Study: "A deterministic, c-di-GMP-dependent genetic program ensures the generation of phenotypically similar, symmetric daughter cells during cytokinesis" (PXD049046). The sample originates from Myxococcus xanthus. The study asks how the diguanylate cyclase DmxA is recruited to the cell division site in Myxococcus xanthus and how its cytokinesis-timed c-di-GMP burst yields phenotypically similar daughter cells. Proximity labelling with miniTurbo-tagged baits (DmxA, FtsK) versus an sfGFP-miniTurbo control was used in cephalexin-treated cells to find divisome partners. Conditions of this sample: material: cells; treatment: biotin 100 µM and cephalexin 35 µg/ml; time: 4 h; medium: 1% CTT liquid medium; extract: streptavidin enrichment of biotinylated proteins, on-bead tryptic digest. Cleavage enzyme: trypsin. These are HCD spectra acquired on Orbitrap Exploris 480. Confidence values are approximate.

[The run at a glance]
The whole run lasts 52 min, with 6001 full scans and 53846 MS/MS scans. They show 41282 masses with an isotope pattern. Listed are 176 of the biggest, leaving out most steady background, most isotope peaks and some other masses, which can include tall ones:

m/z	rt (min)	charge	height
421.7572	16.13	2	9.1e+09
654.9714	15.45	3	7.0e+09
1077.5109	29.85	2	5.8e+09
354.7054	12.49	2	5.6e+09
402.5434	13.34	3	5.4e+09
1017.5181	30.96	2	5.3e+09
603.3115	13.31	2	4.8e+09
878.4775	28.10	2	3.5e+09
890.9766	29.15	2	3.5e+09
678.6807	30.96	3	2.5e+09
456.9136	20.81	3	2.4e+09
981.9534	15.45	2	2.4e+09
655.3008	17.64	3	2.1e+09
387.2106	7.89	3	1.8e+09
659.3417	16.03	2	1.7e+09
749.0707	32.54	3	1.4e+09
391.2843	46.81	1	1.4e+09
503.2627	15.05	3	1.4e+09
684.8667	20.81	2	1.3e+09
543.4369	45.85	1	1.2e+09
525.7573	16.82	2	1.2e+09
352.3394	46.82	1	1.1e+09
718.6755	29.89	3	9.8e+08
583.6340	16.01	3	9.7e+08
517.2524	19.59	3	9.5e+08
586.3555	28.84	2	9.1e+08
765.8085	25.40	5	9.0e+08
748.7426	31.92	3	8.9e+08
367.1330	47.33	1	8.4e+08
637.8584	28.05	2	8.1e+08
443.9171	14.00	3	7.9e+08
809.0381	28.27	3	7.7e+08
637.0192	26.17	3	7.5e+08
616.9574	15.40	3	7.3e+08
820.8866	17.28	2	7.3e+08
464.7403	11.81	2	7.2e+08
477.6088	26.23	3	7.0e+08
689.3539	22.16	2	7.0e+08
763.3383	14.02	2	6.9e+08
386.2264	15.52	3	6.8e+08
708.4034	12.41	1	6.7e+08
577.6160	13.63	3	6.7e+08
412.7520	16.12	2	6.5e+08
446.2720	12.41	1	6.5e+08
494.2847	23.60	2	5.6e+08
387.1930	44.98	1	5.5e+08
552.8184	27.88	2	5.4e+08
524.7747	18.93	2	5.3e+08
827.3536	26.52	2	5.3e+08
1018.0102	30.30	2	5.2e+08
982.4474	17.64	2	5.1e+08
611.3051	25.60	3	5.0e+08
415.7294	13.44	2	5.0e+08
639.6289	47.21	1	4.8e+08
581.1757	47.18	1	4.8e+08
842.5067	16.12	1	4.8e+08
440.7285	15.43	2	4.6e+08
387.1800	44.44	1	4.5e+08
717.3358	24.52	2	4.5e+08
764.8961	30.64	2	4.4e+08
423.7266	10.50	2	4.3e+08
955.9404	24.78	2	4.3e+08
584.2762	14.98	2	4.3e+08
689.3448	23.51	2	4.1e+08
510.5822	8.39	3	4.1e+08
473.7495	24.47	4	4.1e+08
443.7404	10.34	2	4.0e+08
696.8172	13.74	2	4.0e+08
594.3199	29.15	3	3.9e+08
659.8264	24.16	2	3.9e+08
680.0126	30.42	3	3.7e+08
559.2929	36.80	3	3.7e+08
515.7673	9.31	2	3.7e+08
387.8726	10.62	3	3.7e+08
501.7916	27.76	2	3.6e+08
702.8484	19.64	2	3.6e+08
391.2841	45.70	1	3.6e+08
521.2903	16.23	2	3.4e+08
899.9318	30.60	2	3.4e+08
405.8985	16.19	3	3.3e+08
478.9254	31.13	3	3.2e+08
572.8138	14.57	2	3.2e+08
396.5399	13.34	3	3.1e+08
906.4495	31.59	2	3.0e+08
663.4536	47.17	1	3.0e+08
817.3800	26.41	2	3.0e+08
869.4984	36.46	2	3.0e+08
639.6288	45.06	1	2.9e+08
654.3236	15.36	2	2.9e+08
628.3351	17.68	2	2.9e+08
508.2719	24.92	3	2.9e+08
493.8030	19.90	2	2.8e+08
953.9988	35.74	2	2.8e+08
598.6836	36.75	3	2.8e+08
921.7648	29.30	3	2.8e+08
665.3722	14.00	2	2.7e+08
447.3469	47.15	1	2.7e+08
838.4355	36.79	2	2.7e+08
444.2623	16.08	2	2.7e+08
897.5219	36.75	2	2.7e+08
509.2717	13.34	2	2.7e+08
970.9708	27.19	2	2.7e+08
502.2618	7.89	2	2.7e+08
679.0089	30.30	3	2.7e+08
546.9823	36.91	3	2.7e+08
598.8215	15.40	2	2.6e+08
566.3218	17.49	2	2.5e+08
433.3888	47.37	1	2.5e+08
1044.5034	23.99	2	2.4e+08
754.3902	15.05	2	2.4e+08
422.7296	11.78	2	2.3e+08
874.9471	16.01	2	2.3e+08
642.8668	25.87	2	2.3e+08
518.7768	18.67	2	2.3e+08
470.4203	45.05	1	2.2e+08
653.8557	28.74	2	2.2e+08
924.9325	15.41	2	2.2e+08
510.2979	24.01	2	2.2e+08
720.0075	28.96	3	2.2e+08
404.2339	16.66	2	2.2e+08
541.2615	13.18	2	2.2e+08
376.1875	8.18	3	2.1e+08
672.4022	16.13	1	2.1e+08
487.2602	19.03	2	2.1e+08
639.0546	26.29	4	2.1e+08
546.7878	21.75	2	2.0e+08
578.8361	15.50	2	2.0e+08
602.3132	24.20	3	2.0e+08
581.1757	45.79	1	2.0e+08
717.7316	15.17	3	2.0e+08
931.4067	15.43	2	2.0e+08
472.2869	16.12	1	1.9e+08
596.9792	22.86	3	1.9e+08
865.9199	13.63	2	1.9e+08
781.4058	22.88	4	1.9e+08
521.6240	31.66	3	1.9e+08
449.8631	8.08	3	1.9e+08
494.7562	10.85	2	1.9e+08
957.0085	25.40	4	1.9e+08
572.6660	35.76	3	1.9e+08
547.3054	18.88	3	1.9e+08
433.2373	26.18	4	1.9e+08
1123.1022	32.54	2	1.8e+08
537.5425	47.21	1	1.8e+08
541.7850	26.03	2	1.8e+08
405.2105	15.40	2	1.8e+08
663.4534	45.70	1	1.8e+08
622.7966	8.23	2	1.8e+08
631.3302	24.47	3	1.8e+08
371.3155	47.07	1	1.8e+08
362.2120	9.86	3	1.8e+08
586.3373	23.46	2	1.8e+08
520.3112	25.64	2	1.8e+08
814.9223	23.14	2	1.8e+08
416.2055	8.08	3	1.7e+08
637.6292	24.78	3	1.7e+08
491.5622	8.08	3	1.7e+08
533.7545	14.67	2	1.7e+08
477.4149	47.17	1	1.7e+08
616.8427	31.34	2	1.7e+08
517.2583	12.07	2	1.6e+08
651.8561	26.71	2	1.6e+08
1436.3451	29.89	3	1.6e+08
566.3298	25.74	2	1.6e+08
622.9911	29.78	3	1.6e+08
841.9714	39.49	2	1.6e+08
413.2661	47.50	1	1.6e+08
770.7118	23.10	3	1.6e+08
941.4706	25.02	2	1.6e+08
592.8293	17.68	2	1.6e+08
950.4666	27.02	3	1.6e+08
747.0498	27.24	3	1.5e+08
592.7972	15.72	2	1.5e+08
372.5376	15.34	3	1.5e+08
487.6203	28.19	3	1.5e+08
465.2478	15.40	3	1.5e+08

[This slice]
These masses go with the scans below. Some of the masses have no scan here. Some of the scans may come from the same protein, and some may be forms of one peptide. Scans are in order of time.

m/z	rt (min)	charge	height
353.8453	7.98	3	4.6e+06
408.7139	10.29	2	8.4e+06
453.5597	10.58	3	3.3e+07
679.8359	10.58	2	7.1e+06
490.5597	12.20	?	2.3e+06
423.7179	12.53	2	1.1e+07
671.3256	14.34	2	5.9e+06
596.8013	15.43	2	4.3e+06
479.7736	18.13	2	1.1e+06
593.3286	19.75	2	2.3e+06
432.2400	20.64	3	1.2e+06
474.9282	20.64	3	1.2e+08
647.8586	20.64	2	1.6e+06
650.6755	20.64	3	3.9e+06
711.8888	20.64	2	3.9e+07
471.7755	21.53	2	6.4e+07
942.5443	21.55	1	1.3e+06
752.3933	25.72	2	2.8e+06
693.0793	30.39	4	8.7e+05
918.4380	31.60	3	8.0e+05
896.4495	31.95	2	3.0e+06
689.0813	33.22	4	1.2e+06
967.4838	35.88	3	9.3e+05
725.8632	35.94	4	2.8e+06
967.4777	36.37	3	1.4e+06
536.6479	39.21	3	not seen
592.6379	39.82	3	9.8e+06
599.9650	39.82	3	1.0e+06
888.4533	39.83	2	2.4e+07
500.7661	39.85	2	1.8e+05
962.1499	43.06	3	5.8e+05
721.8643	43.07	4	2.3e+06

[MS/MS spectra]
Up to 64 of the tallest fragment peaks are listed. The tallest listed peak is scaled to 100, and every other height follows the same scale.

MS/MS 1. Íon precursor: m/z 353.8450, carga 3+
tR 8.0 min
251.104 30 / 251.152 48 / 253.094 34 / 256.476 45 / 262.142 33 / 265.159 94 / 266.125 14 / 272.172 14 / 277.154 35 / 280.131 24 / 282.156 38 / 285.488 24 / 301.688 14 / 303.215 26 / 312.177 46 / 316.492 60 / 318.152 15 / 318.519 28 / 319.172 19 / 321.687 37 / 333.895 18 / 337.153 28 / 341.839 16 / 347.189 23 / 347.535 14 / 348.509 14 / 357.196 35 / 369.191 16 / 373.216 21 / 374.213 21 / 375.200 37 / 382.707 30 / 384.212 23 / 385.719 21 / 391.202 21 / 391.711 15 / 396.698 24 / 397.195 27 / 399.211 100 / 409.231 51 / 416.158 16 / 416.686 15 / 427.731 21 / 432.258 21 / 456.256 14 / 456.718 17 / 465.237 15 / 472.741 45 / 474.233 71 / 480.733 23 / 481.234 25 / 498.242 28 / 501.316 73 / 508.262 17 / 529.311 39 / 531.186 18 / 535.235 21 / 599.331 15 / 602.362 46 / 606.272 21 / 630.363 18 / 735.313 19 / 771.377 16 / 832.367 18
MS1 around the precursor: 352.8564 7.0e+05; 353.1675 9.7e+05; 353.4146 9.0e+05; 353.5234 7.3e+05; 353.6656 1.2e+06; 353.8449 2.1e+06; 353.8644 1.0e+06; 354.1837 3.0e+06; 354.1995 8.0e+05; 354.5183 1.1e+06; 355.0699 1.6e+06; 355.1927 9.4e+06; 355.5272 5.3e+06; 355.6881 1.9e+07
Possible peptides:
1. VKPEAC[Carbamidomethyl]EAR [90%]
Fragment matches:
375.200  y3
481.234  y8(2+) isotope
480.733  y8(2+)
535.235  y4
606.272  y5
735.313  y6
832.367  y7
416.686  y7(2+)

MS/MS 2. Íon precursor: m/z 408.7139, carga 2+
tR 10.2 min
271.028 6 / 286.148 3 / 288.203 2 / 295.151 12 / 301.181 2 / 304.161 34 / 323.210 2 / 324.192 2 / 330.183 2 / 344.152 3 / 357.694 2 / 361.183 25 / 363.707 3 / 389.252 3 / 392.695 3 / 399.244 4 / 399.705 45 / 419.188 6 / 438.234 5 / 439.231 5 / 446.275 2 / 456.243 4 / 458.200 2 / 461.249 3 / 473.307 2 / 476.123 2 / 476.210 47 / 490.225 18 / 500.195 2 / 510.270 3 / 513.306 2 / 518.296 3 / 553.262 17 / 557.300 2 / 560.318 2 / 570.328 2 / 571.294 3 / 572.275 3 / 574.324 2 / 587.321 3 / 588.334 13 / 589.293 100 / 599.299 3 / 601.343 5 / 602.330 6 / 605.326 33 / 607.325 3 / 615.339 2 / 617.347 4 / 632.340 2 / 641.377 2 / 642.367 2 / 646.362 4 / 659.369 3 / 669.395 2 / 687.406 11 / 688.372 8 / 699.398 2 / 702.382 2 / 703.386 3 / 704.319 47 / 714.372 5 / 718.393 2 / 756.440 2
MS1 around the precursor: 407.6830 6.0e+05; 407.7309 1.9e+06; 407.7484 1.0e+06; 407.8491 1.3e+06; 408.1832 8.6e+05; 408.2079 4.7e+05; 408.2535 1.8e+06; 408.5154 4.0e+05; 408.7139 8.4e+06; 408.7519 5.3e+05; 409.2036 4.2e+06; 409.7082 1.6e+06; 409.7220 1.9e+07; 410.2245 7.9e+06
Possible peptides:
1. QVLDDAR [65%]
2. other [35%]
Fragment matches:
589.293  y5
476.210  y4
399.705  p-18(2+)
361.183  y3
553.262  b5-18
295.151  y5(2+)
438.234  b4-18
456.243  b4
286.148  y5-18(2+)
344.152  y3-17
324.192  b3-17
323.210  b3-18
458.200  y4-18

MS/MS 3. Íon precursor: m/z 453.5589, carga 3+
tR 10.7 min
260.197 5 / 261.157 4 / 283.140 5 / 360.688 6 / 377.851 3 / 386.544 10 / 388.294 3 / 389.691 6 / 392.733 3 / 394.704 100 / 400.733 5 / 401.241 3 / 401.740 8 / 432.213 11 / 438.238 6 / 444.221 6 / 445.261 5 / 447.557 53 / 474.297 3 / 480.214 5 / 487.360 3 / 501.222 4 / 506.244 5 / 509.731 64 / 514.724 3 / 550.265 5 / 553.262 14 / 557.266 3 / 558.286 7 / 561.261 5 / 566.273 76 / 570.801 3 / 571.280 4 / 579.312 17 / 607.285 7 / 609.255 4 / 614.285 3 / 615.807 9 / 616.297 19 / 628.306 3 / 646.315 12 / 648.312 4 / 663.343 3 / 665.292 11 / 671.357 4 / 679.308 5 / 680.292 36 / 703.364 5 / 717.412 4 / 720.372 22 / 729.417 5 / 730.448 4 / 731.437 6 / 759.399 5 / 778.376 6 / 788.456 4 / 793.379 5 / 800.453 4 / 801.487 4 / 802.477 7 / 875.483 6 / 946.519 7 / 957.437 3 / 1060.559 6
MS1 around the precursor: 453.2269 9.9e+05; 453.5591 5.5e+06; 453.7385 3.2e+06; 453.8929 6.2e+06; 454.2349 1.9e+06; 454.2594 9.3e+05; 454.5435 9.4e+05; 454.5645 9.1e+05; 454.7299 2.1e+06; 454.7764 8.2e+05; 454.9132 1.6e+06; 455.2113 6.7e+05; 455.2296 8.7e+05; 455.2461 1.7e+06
Possible peptides:
1. QVLDDAREGAER [99%]
Fragment matches:
394.704  y7(2+)
566.273  y10(2+)
509.731  y9(2+)
447.557  p-18(3+)
553.262  b5-18
615.807  y11(2+)
438.238  b4-18
561.261  y5
501.222  y9-17(2+)
557.266  y10-18(2+)
377.851  y10(3+)
Another precursor seems to contribute: LIAEAM[Oxidation]DK, 2+, precursor 453.73. Ions: y4 480.214, y5 609.255, y6 680.292, y7 793.379

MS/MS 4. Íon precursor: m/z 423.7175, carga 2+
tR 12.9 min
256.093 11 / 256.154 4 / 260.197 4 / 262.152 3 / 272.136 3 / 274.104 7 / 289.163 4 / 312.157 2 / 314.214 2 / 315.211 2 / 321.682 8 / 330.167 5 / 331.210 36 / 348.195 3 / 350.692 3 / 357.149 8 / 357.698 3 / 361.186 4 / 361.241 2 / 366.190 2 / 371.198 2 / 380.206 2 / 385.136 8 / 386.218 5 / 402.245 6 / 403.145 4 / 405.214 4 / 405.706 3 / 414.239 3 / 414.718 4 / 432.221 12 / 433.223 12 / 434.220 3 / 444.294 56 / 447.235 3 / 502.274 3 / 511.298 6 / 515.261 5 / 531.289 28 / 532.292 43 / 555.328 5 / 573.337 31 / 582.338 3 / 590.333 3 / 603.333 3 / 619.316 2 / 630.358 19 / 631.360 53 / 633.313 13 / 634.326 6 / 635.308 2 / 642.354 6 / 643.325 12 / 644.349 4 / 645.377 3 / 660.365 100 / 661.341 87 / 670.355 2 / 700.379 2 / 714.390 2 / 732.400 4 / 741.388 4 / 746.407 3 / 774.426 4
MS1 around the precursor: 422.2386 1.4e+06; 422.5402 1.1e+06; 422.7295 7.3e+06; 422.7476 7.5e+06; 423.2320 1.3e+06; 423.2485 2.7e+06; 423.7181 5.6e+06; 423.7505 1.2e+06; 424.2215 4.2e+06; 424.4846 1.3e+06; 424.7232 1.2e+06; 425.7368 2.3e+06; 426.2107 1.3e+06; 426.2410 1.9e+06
Possible peptides:
1. DASELVGR [95%]
Fragment matches:
660.365  y6
444.294  y4
331.210  y3
573.337  y5
256.093  b3-18
385.136  b4-18
321.682  y6-18(2+)
274.104  b3
642.354  y6-18
330.167  int(SEL)
555.328  y5-18
414.718  p-18(2+)
403.145  b4
312.157  int(SEL-18)
Another precursor seems to contribute: TLVVAGER, 2+, precursor 422.75. Ions: y3 361.186, y4 432.221, y5 531.289, y6 630.358

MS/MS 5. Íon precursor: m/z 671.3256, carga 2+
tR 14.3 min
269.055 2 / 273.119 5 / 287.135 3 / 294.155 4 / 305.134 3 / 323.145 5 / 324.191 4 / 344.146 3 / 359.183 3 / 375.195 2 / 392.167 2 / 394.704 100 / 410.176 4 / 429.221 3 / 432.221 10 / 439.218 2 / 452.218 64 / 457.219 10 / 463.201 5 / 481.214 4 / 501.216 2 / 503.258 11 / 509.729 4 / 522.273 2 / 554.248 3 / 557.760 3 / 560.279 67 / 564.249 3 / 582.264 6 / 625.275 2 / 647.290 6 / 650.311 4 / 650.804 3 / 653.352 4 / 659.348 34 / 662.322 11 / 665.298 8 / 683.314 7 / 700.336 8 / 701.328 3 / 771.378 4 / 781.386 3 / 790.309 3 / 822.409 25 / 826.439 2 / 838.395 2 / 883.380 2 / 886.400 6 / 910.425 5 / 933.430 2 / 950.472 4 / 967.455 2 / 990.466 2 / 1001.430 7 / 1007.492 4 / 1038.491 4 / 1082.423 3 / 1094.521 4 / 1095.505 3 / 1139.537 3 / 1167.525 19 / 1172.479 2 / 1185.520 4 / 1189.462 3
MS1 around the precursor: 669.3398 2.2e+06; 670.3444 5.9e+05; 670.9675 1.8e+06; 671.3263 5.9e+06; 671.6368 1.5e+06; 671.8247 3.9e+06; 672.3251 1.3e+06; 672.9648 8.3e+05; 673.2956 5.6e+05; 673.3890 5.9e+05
Possible peptides:
1. [Gln->pyro-Glu]-QVLDDAREGAER [99%]
Fragment matches:
394.704  y7(2+)
452.218  y8(2+)
1167.525  b11
662.322  p-18(2+)
432.221  y4
700.336  y6-17
1001.430  y9-17
886.400  y8-17
910.425  b8
509.729  y9(2+)
771.378  y7-17
324.191  b3
1038.491  b10
554.248  b5
1139.537  a11
287.135  y2-17
344.146  int(LDD)
359.183  y6(2+)
557.760  y10-17(2+)
781.386  b7
375.195  y3
967.455  b9
439.218  b4
501.216  y9-17(2+)
625.275  b6

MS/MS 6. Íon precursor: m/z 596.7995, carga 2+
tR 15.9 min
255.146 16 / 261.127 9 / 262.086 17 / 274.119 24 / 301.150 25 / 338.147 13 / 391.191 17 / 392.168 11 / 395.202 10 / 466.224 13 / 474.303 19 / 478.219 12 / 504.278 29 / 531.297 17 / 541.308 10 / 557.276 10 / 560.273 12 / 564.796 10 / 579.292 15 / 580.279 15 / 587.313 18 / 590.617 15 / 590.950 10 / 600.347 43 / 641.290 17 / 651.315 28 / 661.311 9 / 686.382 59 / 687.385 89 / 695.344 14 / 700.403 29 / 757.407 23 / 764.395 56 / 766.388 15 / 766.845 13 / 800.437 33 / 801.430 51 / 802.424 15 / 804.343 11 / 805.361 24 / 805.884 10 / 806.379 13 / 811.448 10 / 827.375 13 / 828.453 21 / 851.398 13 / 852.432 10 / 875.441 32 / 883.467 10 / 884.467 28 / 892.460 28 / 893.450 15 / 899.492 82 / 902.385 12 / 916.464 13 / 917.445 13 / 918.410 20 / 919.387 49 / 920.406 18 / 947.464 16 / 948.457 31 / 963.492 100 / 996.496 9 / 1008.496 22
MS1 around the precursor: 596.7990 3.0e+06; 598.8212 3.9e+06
Possible peptides:
1. TQAQLM[Oxidation]LTDR [90%]
Fragment matches:
963.492  y8
899.492  y8-64
764.395  y6
875.441  y7-17
700.403  y6-64
504.278  y4
892.460  y7
651.315  y5
301.150  b3
828.453  y7-64
587.313  y5-64
391.191  y3
802.424  b7

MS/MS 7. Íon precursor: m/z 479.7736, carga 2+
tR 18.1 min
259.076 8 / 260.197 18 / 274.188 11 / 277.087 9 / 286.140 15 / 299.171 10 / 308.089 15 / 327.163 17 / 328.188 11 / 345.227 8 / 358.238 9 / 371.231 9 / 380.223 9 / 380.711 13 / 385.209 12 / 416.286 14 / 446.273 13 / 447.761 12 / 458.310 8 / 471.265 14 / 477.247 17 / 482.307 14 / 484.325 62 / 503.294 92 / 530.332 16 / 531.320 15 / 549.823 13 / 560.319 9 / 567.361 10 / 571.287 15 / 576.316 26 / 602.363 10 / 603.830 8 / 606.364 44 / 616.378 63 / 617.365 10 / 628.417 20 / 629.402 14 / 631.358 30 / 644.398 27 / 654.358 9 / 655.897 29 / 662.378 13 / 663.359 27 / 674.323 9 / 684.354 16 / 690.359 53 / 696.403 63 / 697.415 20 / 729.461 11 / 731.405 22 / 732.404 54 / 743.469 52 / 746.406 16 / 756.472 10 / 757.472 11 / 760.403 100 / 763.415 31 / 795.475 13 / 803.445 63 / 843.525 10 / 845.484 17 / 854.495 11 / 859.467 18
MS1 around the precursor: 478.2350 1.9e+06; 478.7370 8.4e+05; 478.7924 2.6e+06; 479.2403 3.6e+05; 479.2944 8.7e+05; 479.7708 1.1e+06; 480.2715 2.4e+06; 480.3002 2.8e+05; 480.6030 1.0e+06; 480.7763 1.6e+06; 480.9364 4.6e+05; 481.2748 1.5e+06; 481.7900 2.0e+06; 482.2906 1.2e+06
Possible peptides:
1. VVEM[Oxidation]PLVR [98%]
Fragment matches:
760.403  y6
696.403  y6-64
484.325  y4
631.358  y5
859.467  y7
471.265  p-17(2+)
380.711  y6(2+)
795.475  y7-64
274.188  y2
328.188  b3
567.361  y5-64

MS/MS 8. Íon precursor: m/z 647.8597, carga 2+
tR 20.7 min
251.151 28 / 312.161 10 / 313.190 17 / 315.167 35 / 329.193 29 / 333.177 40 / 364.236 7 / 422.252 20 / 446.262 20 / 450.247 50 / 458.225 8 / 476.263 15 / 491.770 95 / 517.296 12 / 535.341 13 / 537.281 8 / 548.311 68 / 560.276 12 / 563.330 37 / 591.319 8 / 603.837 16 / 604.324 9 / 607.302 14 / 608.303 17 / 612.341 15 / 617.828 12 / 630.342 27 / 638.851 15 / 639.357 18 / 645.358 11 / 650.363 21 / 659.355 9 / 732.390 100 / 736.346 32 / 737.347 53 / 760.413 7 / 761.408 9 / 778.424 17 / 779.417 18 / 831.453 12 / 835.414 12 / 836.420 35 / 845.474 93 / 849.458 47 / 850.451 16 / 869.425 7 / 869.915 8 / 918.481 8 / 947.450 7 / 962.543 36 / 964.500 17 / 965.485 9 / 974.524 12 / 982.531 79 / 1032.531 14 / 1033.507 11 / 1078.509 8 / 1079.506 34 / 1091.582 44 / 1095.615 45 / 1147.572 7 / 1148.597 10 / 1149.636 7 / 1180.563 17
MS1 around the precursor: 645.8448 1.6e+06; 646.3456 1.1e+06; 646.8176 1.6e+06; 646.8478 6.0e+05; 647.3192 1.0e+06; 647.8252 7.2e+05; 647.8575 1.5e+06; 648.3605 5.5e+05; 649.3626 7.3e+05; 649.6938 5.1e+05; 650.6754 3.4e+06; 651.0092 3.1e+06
Possible peptides:
1. AQLHLSQALEGK [99%]
Fragment matches:
732.390  y7
491.770  y9(2+)
845.474  y8
982.531  y9
548.311  y10(2+)
450.247  b4
849.458  b8
1095.615  y10
1091.582  b10
333.177  y3
563.330  b5
962.543  b9
315.167  y3-18
251.151  int(LH)
650.363  b6
422.252  a4
446.262  y4
639.357  p-18(2+) isotope
313.190  b3
778.424  b7
612.341  y11(2+)
638.851  p-18(2+)
831.453  b8-18
517.296  y5
645.358  y6
1148.597  b11
760.413  b7-18
364.236  int(LHL)

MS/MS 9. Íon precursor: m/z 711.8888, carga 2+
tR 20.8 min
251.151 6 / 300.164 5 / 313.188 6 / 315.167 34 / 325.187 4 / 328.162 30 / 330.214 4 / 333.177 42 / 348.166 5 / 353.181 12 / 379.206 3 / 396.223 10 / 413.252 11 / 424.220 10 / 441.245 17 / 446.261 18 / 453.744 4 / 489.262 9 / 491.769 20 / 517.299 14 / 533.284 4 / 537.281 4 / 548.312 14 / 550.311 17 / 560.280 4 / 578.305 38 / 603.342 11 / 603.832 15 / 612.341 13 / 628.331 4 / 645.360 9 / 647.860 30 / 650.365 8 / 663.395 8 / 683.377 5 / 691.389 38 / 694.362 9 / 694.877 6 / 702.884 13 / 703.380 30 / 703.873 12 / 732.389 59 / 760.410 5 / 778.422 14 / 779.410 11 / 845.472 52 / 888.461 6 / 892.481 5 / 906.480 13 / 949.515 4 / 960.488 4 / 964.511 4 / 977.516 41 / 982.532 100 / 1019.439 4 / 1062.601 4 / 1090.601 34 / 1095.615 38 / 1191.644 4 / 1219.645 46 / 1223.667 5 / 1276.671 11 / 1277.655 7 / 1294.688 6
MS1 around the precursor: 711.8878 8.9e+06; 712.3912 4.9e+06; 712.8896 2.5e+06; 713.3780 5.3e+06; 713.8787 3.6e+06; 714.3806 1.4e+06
Compared with scan 8, the neutral mass is about 128.06 Da heavier. The two peak together, so the shorter may have broken off the longer in the ion source. Shared peaks include that scan's y6, y7, y8, y9, y9(2+), y10, y10(2+) and y11(2+). Shifted by that mass: scan 8's b3 to 441.245 (b5 here), b4 to 578.305 (b6 here), b5 to 691.389 (b7 here), b6 to 778.422 (b8 here), b7 to 906.480 (b9 here).
Possible peptides:
1. GAAQLHLSQALEGK [99%]
Fragment matches:
982.532  y9
732.389  y7
845.472  y8
1219.645  b12
333.177  y3
977.516  b10
1095.615  y10
691.389  b7
578.305  b6
1090.601  b11
315.167  y3-18
703.380  p-17(2+)
328.162  b4
647.860  y12(2+)
491.769  y9(2+)
446.261  y4
441.245  b5
550.311  a6
603.832  y11-17(2+)
517.299  y5
548.312  y10(2+)
778.422  b8
702.884  p-18(2+)
906.480  b9
612.341  y11(2+)
413.252  a5
603.342  y11-18(2+)
1276.671  b13
424.220  b5-17
645.360  y6
489.262  b10(2+)
663.395  a7
251.151  int(LH)
313.188  int(AQL)
683.377  y13(2+)
300.164  a4
1223.667  y11
760.410  b8-18
453.744  b9(2+)
628.331  y6-17
1062.601  a11
960.488  b10-17
1191.644  a12
379.206  int(QLH)

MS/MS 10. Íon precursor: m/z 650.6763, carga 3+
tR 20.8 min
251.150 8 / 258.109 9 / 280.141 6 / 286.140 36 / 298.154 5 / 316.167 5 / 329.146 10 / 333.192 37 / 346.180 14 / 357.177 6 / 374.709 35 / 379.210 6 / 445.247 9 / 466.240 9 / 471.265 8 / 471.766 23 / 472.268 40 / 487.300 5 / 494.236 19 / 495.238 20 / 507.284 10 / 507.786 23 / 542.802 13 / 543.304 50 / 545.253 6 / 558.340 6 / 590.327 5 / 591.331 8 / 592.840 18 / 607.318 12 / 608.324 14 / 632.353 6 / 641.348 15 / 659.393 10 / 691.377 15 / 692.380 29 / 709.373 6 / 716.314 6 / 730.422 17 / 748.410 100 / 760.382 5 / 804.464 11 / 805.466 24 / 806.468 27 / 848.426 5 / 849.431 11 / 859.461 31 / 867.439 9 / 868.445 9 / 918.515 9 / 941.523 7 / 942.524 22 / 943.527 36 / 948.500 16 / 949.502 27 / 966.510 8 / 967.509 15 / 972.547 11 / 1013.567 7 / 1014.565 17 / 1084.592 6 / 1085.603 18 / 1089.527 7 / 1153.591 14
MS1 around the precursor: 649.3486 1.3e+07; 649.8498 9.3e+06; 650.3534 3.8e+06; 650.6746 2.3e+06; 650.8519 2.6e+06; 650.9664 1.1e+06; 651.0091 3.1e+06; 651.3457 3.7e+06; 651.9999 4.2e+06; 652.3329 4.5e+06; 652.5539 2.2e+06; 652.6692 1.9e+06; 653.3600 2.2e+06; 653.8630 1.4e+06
Possible peptides:
1. VM[Oxidation]VVVSDTGQGIPPEHLR [90%]
Fragment matches:
748.410  y6
374.709  y6(2+)
346.180  b3
445.247  b4
918.515  y8
1089.527  b11

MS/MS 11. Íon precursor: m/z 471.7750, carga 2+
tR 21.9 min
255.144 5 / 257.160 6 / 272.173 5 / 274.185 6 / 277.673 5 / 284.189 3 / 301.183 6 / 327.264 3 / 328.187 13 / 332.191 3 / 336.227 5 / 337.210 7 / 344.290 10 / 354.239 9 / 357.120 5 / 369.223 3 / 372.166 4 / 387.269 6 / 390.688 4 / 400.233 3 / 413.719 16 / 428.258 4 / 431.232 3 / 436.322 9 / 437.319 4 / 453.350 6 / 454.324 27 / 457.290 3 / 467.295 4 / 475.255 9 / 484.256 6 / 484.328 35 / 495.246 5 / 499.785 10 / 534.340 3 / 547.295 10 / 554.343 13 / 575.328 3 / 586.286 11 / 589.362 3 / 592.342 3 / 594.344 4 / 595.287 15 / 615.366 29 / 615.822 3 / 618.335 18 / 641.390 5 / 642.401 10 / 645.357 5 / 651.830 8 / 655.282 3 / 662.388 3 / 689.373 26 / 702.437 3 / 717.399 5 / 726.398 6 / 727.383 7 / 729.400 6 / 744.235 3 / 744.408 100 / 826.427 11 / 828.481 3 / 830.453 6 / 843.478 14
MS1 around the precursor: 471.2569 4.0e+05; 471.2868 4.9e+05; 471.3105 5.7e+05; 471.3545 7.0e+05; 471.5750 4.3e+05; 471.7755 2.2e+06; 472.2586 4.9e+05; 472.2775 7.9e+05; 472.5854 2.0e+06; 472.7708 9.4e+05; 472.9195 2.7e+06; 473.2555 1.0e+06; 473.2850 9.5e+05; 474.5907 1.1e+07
Compared with scan 7, this peptide measures about 16.00 Da lighter. The peaks in common include scan 7's b3, y2 and y4. Moved by the same mass: that scan's y5 to 615.366, y6 to 744.408, y7 to 843.478.
Possible peptides:
1. VVEMPLVR [99%]
Fragment matches:
744.408  y6
484.328  y4
615.366  y5
843.478  y7
328.187  b3
727.383  y6-17
257.160  y2-17
726.398  y6-18
274.185  y2
387.269  y3
467.295  y4-17
Another precursor seems to contribute: LLEAYHAAFGPAR, 3+, precursor 472.58. Ions: y4 400.233, y5 547.295, y6 618.335, y7 689.373, y8 826.427

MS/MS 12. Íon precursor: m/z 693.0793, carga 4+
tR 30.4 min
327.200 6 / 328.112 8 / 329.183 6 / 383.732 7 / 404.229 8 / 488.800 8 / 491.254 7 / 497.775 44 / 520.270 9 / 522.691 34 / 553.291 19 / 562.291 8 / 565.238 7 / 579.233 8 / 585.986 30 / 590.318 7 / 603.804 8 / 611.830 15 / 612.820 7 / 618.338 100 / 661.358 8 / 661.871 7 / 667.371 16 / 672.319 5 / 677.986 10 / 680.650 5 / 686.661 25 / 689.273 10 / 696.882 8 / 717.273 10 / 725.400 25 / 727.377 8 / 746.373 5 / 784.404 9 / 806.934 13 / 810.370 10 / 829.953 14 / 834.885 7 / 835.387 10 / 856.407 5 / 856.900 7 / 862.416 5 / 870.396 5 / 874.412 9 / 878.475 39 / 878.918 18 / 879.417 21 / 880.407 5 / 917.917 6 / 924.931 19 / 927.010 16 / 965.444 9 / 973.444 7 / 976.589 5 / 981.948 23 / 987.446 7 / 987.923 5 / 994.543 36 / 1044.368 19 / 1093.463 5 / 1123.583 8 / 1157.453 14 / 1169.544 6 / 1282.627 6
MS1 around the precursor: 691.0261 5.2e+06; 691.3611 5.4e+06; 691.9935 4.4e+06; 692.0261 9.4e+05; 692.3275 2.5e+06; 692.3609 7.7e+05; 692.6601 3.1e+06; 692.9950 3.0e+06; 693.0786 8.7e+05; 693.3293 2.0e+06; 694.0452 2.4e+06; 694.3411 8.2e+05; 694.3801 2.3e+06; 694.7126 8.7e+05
Possible peptides:
1. M[Oxidation]M[Oxidation]GHDLPDDLYGAVVEPLGHVSAASR [98%]
Fragment matches:
497.775  y10(2+)
994.543  y10
522.691  b9(2+)
725.400  y15(2+)
1044.368  b9
553.291  y11-18(2+)
611.830  y12(2+)
1157.453  b10
806.934  y16(2+)
689.273  b12(2+)
717.273  b6
784.404  y8
1123.583  y11
727.377  y7
404.229  y4
562.291  y11(2+)
696.882  y14(2+)
328.112  int(PDD)
579.233  b10(2+)
661.358  y13(2+)
491.254  y5
590.318  y6
329.183  int(VSAA)
327.200  int(GAVV)
1093.463  b10-64

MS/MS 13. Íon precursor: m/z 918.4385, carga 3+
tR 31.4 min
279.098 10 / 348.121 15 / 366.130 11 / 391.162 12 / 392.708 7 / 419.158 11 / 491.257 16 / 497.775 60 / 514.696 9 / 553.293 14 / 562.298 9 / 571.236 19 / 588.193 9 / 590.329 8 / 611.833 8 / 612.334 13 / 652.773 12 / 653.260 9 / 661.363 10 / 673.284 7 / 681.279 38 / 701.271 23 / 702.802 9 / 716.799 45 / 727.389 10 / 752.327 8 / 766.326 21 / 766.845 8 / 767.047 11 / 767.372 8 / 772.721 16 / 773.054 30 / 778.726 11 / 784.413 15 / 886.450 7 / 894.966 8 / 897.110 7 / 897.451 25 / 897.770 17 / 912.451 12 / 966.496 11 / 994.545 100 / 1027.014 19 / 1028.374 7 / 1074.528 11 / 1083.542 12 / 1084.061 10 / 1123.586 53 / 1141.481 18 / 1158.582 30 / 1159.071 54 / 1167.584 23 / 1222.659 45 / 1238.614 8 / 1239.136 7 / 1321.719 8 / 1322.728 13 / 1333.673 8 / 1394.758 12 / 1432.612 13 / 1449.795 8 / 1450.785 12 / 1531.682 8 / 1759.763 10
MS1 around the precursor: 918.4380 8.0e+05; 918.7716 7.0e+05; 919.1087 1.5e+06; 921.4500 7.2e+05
Relative to scan 12, the neutral mass is about 15.99 Da lighter. The peaks in common include that scan's y7, y8, y10, y10(2+), y11, y11(2+), y12(2+) and y13(2+). Shifted by that mass, divided by the ion's charge: that scan's b6 to 701.271, b9 to 1028.374, b9(2+) to 514.696, b10 to 1141.481, b10(2+) to 571.236.
Possible peptides:
1. MM[Oxidation]GHDLPDDLYGAVVEPLGHVSAASR [50%]
2. M[Oxidation]MGHDLPDDLYGAVVEPLGHVSAASR [45%]
The fragments leave the site open.
Fragment matches (first sequence):
994.545  y10
497.775  y10(2+)
1123.586  y11
716.799  b13(2+)
1222.659  y12
681.279  b12(2+)
701.271  b6
766.326  b14(2+)
571.236  b10(2+)
1027.014  y20(2+)
1141.481  b10
491.257  y5
784.413  y8
553.293  y11-18(2+)
1432.612  b13
1322.728  y13 isotope
912.451  p-18(3+)
652.773  b11(2+)
727.389  y7
1759.763  b16
661.363  y13(2+)
562.298  y11(2+)
588.193  b5
514.696  b9(2+)
611.833  y12(2+)
1321.719  y13
1449.795  y15
590.329  y6
1531.682  b14
767.372  y8-17
392.708  y8(2+)
1028.374  b9
673.284  a6
897.110  p-64(3+)

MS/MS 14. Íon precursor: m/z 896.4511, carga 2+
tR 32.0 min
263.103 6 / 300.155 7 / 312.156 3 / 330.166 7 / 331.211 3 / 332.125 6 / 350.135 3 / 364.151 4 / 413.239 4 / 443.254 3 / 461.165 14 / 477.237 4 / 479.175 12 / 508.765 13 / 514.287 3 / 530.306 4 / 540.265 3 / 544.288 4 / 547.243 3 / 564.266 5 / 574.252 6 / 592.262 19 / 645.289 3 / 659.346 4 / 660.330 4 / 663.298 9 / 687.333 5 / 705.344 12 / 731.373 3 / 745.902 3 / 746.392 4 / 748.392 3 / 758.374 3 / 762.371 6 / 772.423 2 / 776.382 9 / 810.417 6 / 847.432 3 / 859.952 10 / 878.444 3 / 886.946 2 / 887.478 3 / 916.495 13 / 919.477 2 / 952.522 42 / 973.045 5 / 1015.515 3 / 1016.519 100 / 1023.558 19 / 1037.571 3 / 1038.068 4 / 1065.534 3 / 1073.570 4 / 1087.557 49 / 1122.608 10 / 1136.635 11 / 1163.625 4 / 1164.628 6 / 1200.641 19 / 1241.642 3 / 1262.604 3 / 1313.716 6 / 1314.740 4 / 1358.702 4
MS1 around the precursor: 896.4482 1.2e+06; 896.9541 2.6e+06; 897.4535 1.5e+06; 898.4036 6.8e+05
Possible peptides:
1. DFSELLAPM[Oxidation]LEAQGVR [99%]
Fragment matches:
1016.519  y9
1087.557  y10
952.522  y9-64
1200.641  y11
592.262  b5
1023.558  y10-64
461.165  b4-18
508.765  y9(2+)
705.344  b6
479.175  b4
776.382  b7
330.166  int(SEL)
263.103  b2
574.252  b5-18
1313.716  y12
332.125  b3-18
564.266  a5
687.333  b6-18
477.237  int(FSEL)
544.288  y10(2+)
659.346  y6
364.151  int(FSE)
530.306  y5
331.211  y3
312.156  int(SEL-18)
350.135  b3
443.254  int(SELL)
748.392  a7
1262.604  b11
758.374  b7-18
772.423  y7
919.477  y8

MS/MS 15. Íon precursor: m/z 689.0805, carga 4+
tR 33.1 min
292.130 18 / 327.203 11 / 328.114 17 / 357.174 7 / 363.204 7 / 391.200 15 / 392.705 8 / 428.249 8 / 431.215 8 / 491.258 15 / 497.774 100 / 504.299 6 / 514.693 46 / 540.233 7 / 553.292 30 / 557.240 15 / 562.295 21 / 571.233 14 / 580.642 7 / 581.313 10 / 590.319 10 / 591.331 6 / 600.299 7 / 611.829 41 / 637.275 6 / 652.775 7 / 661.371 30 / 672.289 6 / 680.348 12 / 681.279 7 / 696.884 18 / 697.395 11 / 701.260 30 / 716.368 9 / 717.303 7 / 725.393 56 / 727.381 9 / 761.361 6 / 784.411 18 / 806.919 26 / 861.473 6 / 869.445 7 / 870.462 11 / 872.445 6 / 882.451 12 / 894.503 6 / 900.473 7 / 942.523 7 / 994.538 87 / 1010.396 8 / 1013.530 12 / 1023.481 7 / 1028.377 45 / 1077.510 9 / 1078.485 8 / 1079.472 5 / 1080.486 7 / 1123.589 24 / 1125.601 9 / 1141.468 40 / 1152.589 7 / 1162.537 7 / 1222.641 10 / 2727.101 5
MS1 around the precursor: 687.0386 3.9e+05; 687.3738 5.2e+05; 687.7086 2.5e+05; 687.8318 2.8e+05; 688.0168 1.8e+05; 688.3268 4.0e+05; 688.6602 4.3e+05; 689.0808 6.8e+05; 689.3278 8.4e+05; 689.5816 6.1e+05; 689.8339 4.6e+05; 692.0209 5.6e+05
Possible peptides:
1. M[Oxidation]MGHDLPDDLYGAVVEPLGHVSAASR [45%]
2. MM[Oxidation]GHDLPDDLYGAVVEPLGHVSAASR [45%]
The fragments leave the site open.
Fragment matches (first sequence):
497.774  y10(2+)
994.538  y10
725.393  y15(2+)
514.693  b9(2+)
1028.377  b9
611.829  y12(2+)
1141.468  b10
553.292  y11-18(2+)
661.371  y13(2+)
806.919  y16(2+)
1123.589  y11
562.295  y11(2+)
696.884  y14(2+)
292.130  int(YGA)
784.411  y8
328.114  int(PDD)
391.200  int(YGAV)
491.258  y5
571.233  b10(2+)
327.203  int(GAVV)
590.319  y6
1222.641  y12
727.381  y7
392.705  y8(2+)
681.279  b12(2+)
652.775  b11(2+)
637.275  b6-64

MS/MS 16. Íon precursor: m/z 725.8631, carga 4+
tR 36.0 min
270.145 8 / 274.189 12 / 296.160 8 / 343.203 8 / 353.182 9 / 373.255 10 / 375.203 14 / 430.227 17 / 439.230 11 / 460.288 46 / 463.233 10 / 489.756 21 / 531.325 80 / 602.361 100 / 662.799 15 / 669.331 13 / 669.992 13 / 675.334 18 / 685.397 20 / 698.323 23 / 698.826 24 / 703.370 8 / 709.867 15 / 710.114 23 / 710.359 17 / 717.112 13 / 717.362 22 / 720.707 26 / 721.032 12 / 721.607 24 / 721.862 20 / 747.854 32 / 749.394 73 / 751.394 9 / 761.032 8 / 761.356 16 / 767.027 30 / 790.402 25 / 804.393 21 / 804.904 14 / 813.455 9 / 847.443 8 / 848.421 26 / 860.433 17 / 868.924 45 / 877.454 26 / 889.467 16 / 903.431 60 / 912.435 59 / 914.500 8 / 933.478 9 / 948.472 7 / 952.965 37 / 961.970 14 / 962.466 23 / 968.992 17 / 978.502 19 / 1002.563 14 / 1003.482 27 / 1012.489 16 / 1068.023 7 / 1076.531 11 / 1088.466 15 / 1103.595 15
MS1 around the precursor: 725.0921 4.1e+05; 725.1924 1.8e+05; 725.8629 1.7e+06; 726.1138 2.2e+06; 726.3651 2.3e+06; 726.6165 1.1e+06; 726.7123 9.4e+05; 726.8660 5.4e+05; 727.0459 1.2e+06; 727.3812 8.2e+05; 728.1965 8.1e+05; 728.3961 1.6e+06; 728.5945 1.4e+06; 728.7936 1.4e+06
Possible peptides:
1. VEDGKEESVDVHAVLESVTQM[Oxidation]AASVVR [99%]
Fragment matches:
602.361  y6
531.325  y5
749.394  y7
903.431  b17-18(2+)
912.435  b17(2+)
460.288  y4
868.924  b16(2+)
952.965  b18-18(2+)
747.854  b14(2+)
767.027  b21(3+)
1003.482  b19-18(2+)
877.454  y8
721.607  p-17(4+)
698.826  b13(2+) isotope
698.323  b13(2+)
962.466  b18(2+) isotope
710.114  p-64(4+) isotope
804.393  b15(2+)
489.756  y9(2+)
685.397  y7-64
721.862  p-17(4+) isotope
978.502  y9
675.334  b19(3+)
710.359  p-64(4+) 2nd isotope
860.433  y8-17
430.227  y8-18(2+)
1012.489  b19(2+)
709.867  p-64(4+)
1088.466  b10
662.799  b12(2+)
375.203  y7(2+)
961.970  b18(2+)
274.189  y2
1076.531  b20(2+)
439.230  y8(2+)
373.255  y3
813.455  y8-64
343.203  y7-64(2+)
914.500  y9-64
1068.023  b20-17(2+)
Another precursor seems to contribute: QLAGLDFC[Carbamidomethyl]AVTLVSEVDGKR, 3+, precursor 726.71. Ions: y6 703.370, y7 790.402, y8 889.467, y9 1002.563

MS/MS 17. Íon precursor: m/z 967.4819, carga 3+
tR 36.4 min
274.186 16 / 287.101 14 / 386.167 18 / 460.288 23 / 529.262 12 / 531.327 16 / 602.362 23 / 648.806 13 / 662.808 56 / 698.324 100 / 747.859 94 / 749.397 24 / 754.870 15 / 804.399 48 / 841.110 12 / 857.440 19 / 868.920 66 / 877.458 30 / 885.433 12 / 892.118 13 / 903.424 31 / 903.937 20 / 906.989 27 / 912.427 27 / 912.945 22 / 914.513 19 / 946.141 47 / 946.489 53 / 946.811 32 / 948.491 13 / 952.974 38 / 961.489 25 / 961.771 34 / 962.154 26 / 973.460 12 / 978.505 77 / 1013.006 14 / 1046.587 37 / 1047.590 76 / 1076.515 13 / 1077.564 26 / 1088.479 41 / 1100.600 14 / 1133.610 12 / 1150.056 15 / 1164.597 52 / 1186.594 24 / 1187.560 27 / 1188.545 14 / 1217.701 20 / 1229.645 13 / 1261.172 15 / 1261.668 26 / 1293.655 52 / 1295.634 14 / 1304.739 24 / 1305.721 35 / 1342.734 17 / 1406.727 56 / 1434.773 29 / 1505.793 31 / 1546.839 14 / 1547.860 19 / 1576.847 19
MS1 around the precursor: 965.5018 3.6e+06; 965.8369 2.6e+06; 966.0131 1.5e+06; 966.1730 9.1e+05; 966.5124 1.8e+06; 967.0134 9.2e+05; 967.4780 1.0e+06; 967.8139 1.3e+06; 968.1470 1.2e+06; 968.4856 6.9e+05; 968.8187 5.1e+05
Same neutral mass as scan 16, at another charge and at about the same time. Recurring here: scan 16's b20(2+), y2, y4, y5, y6, y7, y8 and y9.
Possible peptides:
1. VEDGKEESVDVHAVLESVTQM[Oxidation]AASVVR [99%]
Fragment matches:
698.324  b13(2+)
747.859  b14(2+)
978.505  y9
868.920  b16(2+)
1406.727  y13
662.808  b12(2+)
1293.655  y12
1164.597  y11
804.399  b15(2+)
1088.479  b10
952.974  b18-18(2+)
1505.793  y14
903.424  b17-18(2+)
877.458  y8
912.427  b17(2+)
906.989  y17(2+)
1187.560  b11
1077.564  y10
961.489  p-18(3+)
749.397  y7
1186.594  y22(2+)
460.288  y4
602.362  y6
903.937  b17-17(2+)
857.440  y16(2+)
1576.847  y15
1342.734  y13-64
274.186  y2
531.327  y5
1150.056  b21(2+)
1100.600  y11-64
1076.515  b20(2+)
1229.645  y12-64
973.460  b9
529.262  b5

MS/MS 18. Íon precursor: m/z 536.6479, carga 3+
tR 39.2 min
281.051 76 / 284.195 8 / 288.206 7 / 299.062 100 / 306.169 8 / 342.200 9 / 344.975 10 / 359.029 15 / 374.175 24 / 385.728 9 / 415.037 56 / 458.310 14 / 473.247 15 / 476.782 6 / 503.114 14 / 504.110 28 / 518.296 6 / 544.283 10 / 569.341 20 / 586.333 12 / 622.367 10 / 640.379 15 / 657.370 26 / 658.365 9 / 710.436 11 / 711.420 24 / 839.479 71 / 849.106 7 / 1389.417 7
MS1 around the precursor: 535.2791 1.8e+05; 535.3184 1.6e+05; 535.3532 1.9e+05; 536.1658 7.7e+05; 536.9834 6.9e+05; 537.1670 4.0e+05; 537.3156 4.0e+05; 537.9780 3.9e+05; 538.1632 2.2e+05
Possible peptides: no peptide assigned

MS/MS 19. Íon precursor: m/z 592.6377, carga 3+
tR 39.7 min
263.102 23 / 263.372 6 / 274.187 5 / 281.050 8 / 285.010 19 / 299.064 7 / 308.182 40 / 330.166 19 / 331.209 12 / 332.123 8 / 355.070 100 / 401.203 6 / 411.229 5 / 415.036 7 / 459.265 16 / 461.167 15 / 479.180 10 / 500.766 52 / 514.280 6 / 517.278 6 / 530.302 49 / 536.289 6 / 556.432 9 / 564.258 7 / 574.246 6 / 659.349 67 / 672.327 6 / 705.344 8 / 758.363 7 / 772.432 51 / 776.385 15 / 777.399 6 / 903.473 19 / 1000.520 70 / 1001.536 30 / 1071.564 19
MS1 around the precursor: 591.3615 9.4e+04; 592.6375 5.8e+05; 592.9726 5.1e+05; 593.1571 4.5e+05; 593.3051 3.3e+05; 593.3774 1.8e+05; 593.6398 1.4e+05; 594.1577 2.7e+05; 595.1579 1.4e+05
Relative to scan 14, this peptide measures about 16.00 Da lighter. Shared peaks include scan 14's b2, b4, b6, b7, y3, y5, y6 and y7. Shifted by that mass, divided by the ion's charge: scan 14's y8 to 903.473, y9 to 1000.520, y9(2+) to 500.766, y10 to 1071.564, y10(2+) to 536.289.
Possible peptides:
1. DFSELLAPMLEAQGVR [99%]
Fragment matches:
1000.520  y9
659.349  y6
500.766  y9(2+)
772.432  y7
530.302  y5
263.102  b2
330.166  int(SEL)
1071.564  y10
903.473  y8
459.265  y4
461.167  b4-18
776.385  b7
331.209  y3
479.180  b4
705.344  b6
332.123  b3-18
758.363  b7-18
574.246  b5-18
536.289  y10(2+)
274.187  y2

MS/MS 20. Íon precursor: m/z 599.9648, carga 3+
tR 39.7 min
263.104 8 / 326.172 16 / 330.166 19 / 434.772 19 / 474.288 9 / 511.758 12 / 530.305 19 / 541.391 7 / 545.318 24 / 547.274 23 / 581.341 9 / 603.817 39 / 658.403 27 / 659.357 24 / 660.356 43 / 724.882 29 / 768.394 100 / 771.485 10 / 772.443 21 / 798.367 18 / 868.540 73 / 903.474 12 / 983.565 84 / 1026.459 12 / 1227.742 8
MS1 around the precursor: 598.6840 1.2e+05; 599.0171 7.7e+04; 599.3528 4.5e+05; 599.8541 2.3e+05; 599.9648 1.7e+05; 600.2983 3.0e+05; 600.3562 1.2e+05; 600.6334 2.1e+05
Possible peptides: not identified

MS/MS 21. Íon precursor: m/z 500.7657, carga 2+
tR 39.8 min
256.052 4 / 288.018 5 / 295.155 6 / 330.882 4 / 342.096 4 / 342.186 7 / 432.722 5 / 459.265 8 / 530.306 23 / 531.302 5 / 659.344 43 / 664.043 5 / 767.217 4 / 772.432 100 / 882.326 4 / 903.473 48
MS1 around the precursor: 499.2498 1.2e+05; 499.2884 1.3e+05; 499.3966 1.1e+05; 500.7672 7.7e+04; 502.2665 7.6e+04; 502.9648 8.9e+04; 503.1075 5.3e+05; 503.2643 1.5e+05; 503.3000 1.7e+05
Compared with scan 19, this peptide measures about 775.37 Da lighter. Shared peaks include that scan's y4, y5, y6, y7 and y8.
Possible peptides:
1. PMLEAQGVR [99%]
Fragment matches:
772.432  y7
903.473  y8
659.344  y6
530.306  y5
459.265  y4
342.186  b3

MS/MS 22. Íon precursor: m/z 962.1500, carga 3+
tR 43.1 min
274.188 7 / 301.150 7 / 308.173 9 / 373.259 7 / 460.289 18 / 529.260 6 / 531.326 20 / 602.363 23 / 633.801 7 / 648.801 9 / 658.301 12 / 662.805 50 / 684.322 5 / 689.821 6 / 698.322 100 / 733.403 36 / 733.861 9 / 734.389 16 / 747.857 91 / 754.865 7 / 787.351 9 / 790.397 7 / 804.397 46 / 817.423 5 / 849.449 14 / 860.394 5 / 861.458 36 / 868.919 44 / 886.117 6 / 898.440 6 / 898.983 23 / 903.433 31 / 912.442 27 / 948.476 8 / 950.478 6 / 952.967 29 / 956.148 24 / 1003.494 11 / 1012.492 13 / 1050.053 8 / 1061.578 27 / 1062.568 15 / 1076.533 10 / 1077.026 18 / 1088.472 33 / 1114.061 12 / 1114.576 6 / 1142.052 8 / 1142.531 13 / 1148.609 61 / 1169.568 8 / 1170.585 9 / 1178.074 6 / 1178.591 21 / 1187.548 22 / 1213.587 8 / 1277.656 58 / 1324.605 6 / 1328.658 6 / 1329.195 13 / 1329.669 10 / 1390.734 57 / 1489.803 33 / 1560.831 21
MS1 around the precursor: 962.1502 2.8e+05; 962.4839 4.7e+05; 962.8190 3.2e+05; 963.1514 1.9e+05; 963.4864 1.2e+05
Relative to scan 16, this peptide measures about 16.00 Da lighter. Shared peaks include that scan's b17(2+), b19(2+), b20(2+), y2, y3, y4, y5 and y6. Shifted by that mass: that scan's y7 to 733.403, y8 to 861.458.
Possible peptides:
1. VEDGKEESVDVHAVLESVTQMAASVVR [99%]
Fragment matches:
698.322  b13(2+)
747.857  b14(2+)
1148.609  y11
1277.656  y12
1390.734  y13
662.805  b12(2+)
804.397  b15(2+)
868.919  b16(2+)
861.458  y8
733.403  y7
1088.472  b10
1489.803  y14
903.433  b17-18(2+)
952.967  b18-18(2+)
912.442  b17(2+)
1061.578  y10
956.148  p-18(3+)
898.983  y17(2+)
602.363  y6
1187.548  b11
1560.831  y15
1178.591  y22(2+)
531.326  y5
1077.026  b20(2+) isotope
460.289  y4
849.449  y16(2+)
1012.492  b19(2+)
658.301  b6
1114.061  y21(2+)
1003.494  b19-18(2+)
1076.533  b20(2+)
308.173  int(VHA)
787.351  b7
1142.052  b21(2+)
274.188  y2
301.150  int(DGK)
373.259  y3
1328.658  y25(2+)
886.117  y25(3+)
529.260  b5
1324.605  b12
689.821  b13-17(2+)
860.394  b16-17(2+)

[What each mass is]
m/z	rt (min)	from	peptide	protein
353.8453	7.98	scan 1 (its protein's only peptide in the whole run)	VKPEAC[Carbamidomethyl]EAR	Twin-arginine translocation pathway signal protein (A0AAE6G341) (rests on one peptide)
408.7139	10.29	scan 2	QVLDDAR (uncertain)	histidine kinase (Q1DEP3), if the peptide is right
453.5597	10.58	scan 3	QVLDDAREGAER	histidine kinase (Q1DEP3)
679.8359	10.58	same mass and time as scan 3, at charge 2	QVLDDAREGAER	histidine kinase (Q1DEP3)
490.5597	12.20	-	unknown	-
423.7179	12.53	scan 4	DASELVGR	histidine kinase (Q1DEP3)
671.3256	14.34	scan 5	[Gln->pyro-Glu]-QVLDDAREGAER	histidine kinase (Q1DEP3)
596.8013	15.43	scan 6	TQAQLM[Oxidation]LTDR	histidine kinase (Q1DEP3)
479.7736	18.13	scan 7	VVEM[Oxidation]PLVR	histidine kinase (Q1DEP3)
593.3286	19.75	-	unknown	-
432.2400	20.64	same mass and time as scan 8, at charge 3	AQLHLSQALEGK	histidine kinase (Q1DEP3)
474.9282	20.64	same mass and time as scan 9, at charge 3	GAAQLHLSQALEGK	histidine kinase (Q1DEP3)
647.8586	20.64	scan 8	AQLHLSQALEGK	histidine kinase (Q1DEP3)
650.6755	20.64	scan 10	VM[Oxidation]VVVSDTGQGIPPEHLR	histidine kinase (Q1DEP3)
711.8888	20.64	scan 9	GAAQLHLSQALEGK	histidine kinase (Q1DEP3)
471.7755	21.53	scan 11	VVEMPLVR	histidine kinase (Q1DEP3)
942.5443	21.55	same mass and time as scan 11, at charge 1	VVEMPLVR	histidine kinase (Q1DEP3)
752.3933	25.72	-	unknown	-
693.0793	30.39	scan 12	M[Oxidation]M[Oxidation]GHDLPDDLYGAVVEPLGHVSAASR	histidine kinase (Q1DEP3)
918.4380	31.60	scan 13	MM[Oxidation]GHDLPDDLYGAVVEPLGHVSAASR (site uncertain)	histidine kinase (Q1DEP3)
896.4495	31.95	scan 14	DFSELLAPM[Oxidation]LEAQGVR	histidine kinase (Q1DEP3)
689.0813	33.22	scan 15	M[Oxidation]MGHDLPDDLYGAVVEPLGHVSAASR (site uncertain)	histidine kinase (Q1DEP3)
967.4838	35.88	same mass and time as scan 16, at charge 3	VEDGKEESVDVHAVLESVTQM[Oxidation]AASVVR	histidine kinase (Q1DEP3)
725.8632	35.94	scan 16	VEDGKEESVDVHAVLESVTQM[Oxidation]AASVVR	histidine kinase (Q1DEP3)
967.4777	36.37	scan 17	VEDGKEESVDVHAVLESVTQM[Oxidation]AASVVR	histidine kinase (Q1DEP3)
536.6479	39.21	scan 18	unknown	-
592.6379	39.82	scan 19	DFSELLAPMLEAQGVR	histidine kinase (Q1DEP3)
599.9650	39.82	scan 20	unknown	-
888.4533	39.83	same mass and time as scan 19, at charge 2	DFSELLAPMLEAQGVR	histidine kinase (Q1DEP3)
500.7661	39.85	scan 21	PMLEAQGVR	histidine kinase (Q1DEP3)
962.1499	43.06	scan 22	VEDGKEESVDVHAVLESVTQMAASVVR	histidine kinase (Q1DEP3)
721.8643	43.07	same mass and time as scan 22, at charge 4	VEDGKEESVDVHAVLESVTQMAASVVR	histidine kinase (Q1DEP3)

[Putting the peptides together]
- Scans 3, 4, 5, 6, 7, 8, 9, 10, 11, 12, 13, 14, 15, 16, 17, 19, 21 and 22: 11 peptides of histidine kinase (MXAN_0612, Q1DEP3). These scans cover residues 182-207, 272-287, 392-399, 411-424, 429-436, 472-481, 532-543, 557-583 and 642-659 of its 723 residues. Scan 2 may belong here too.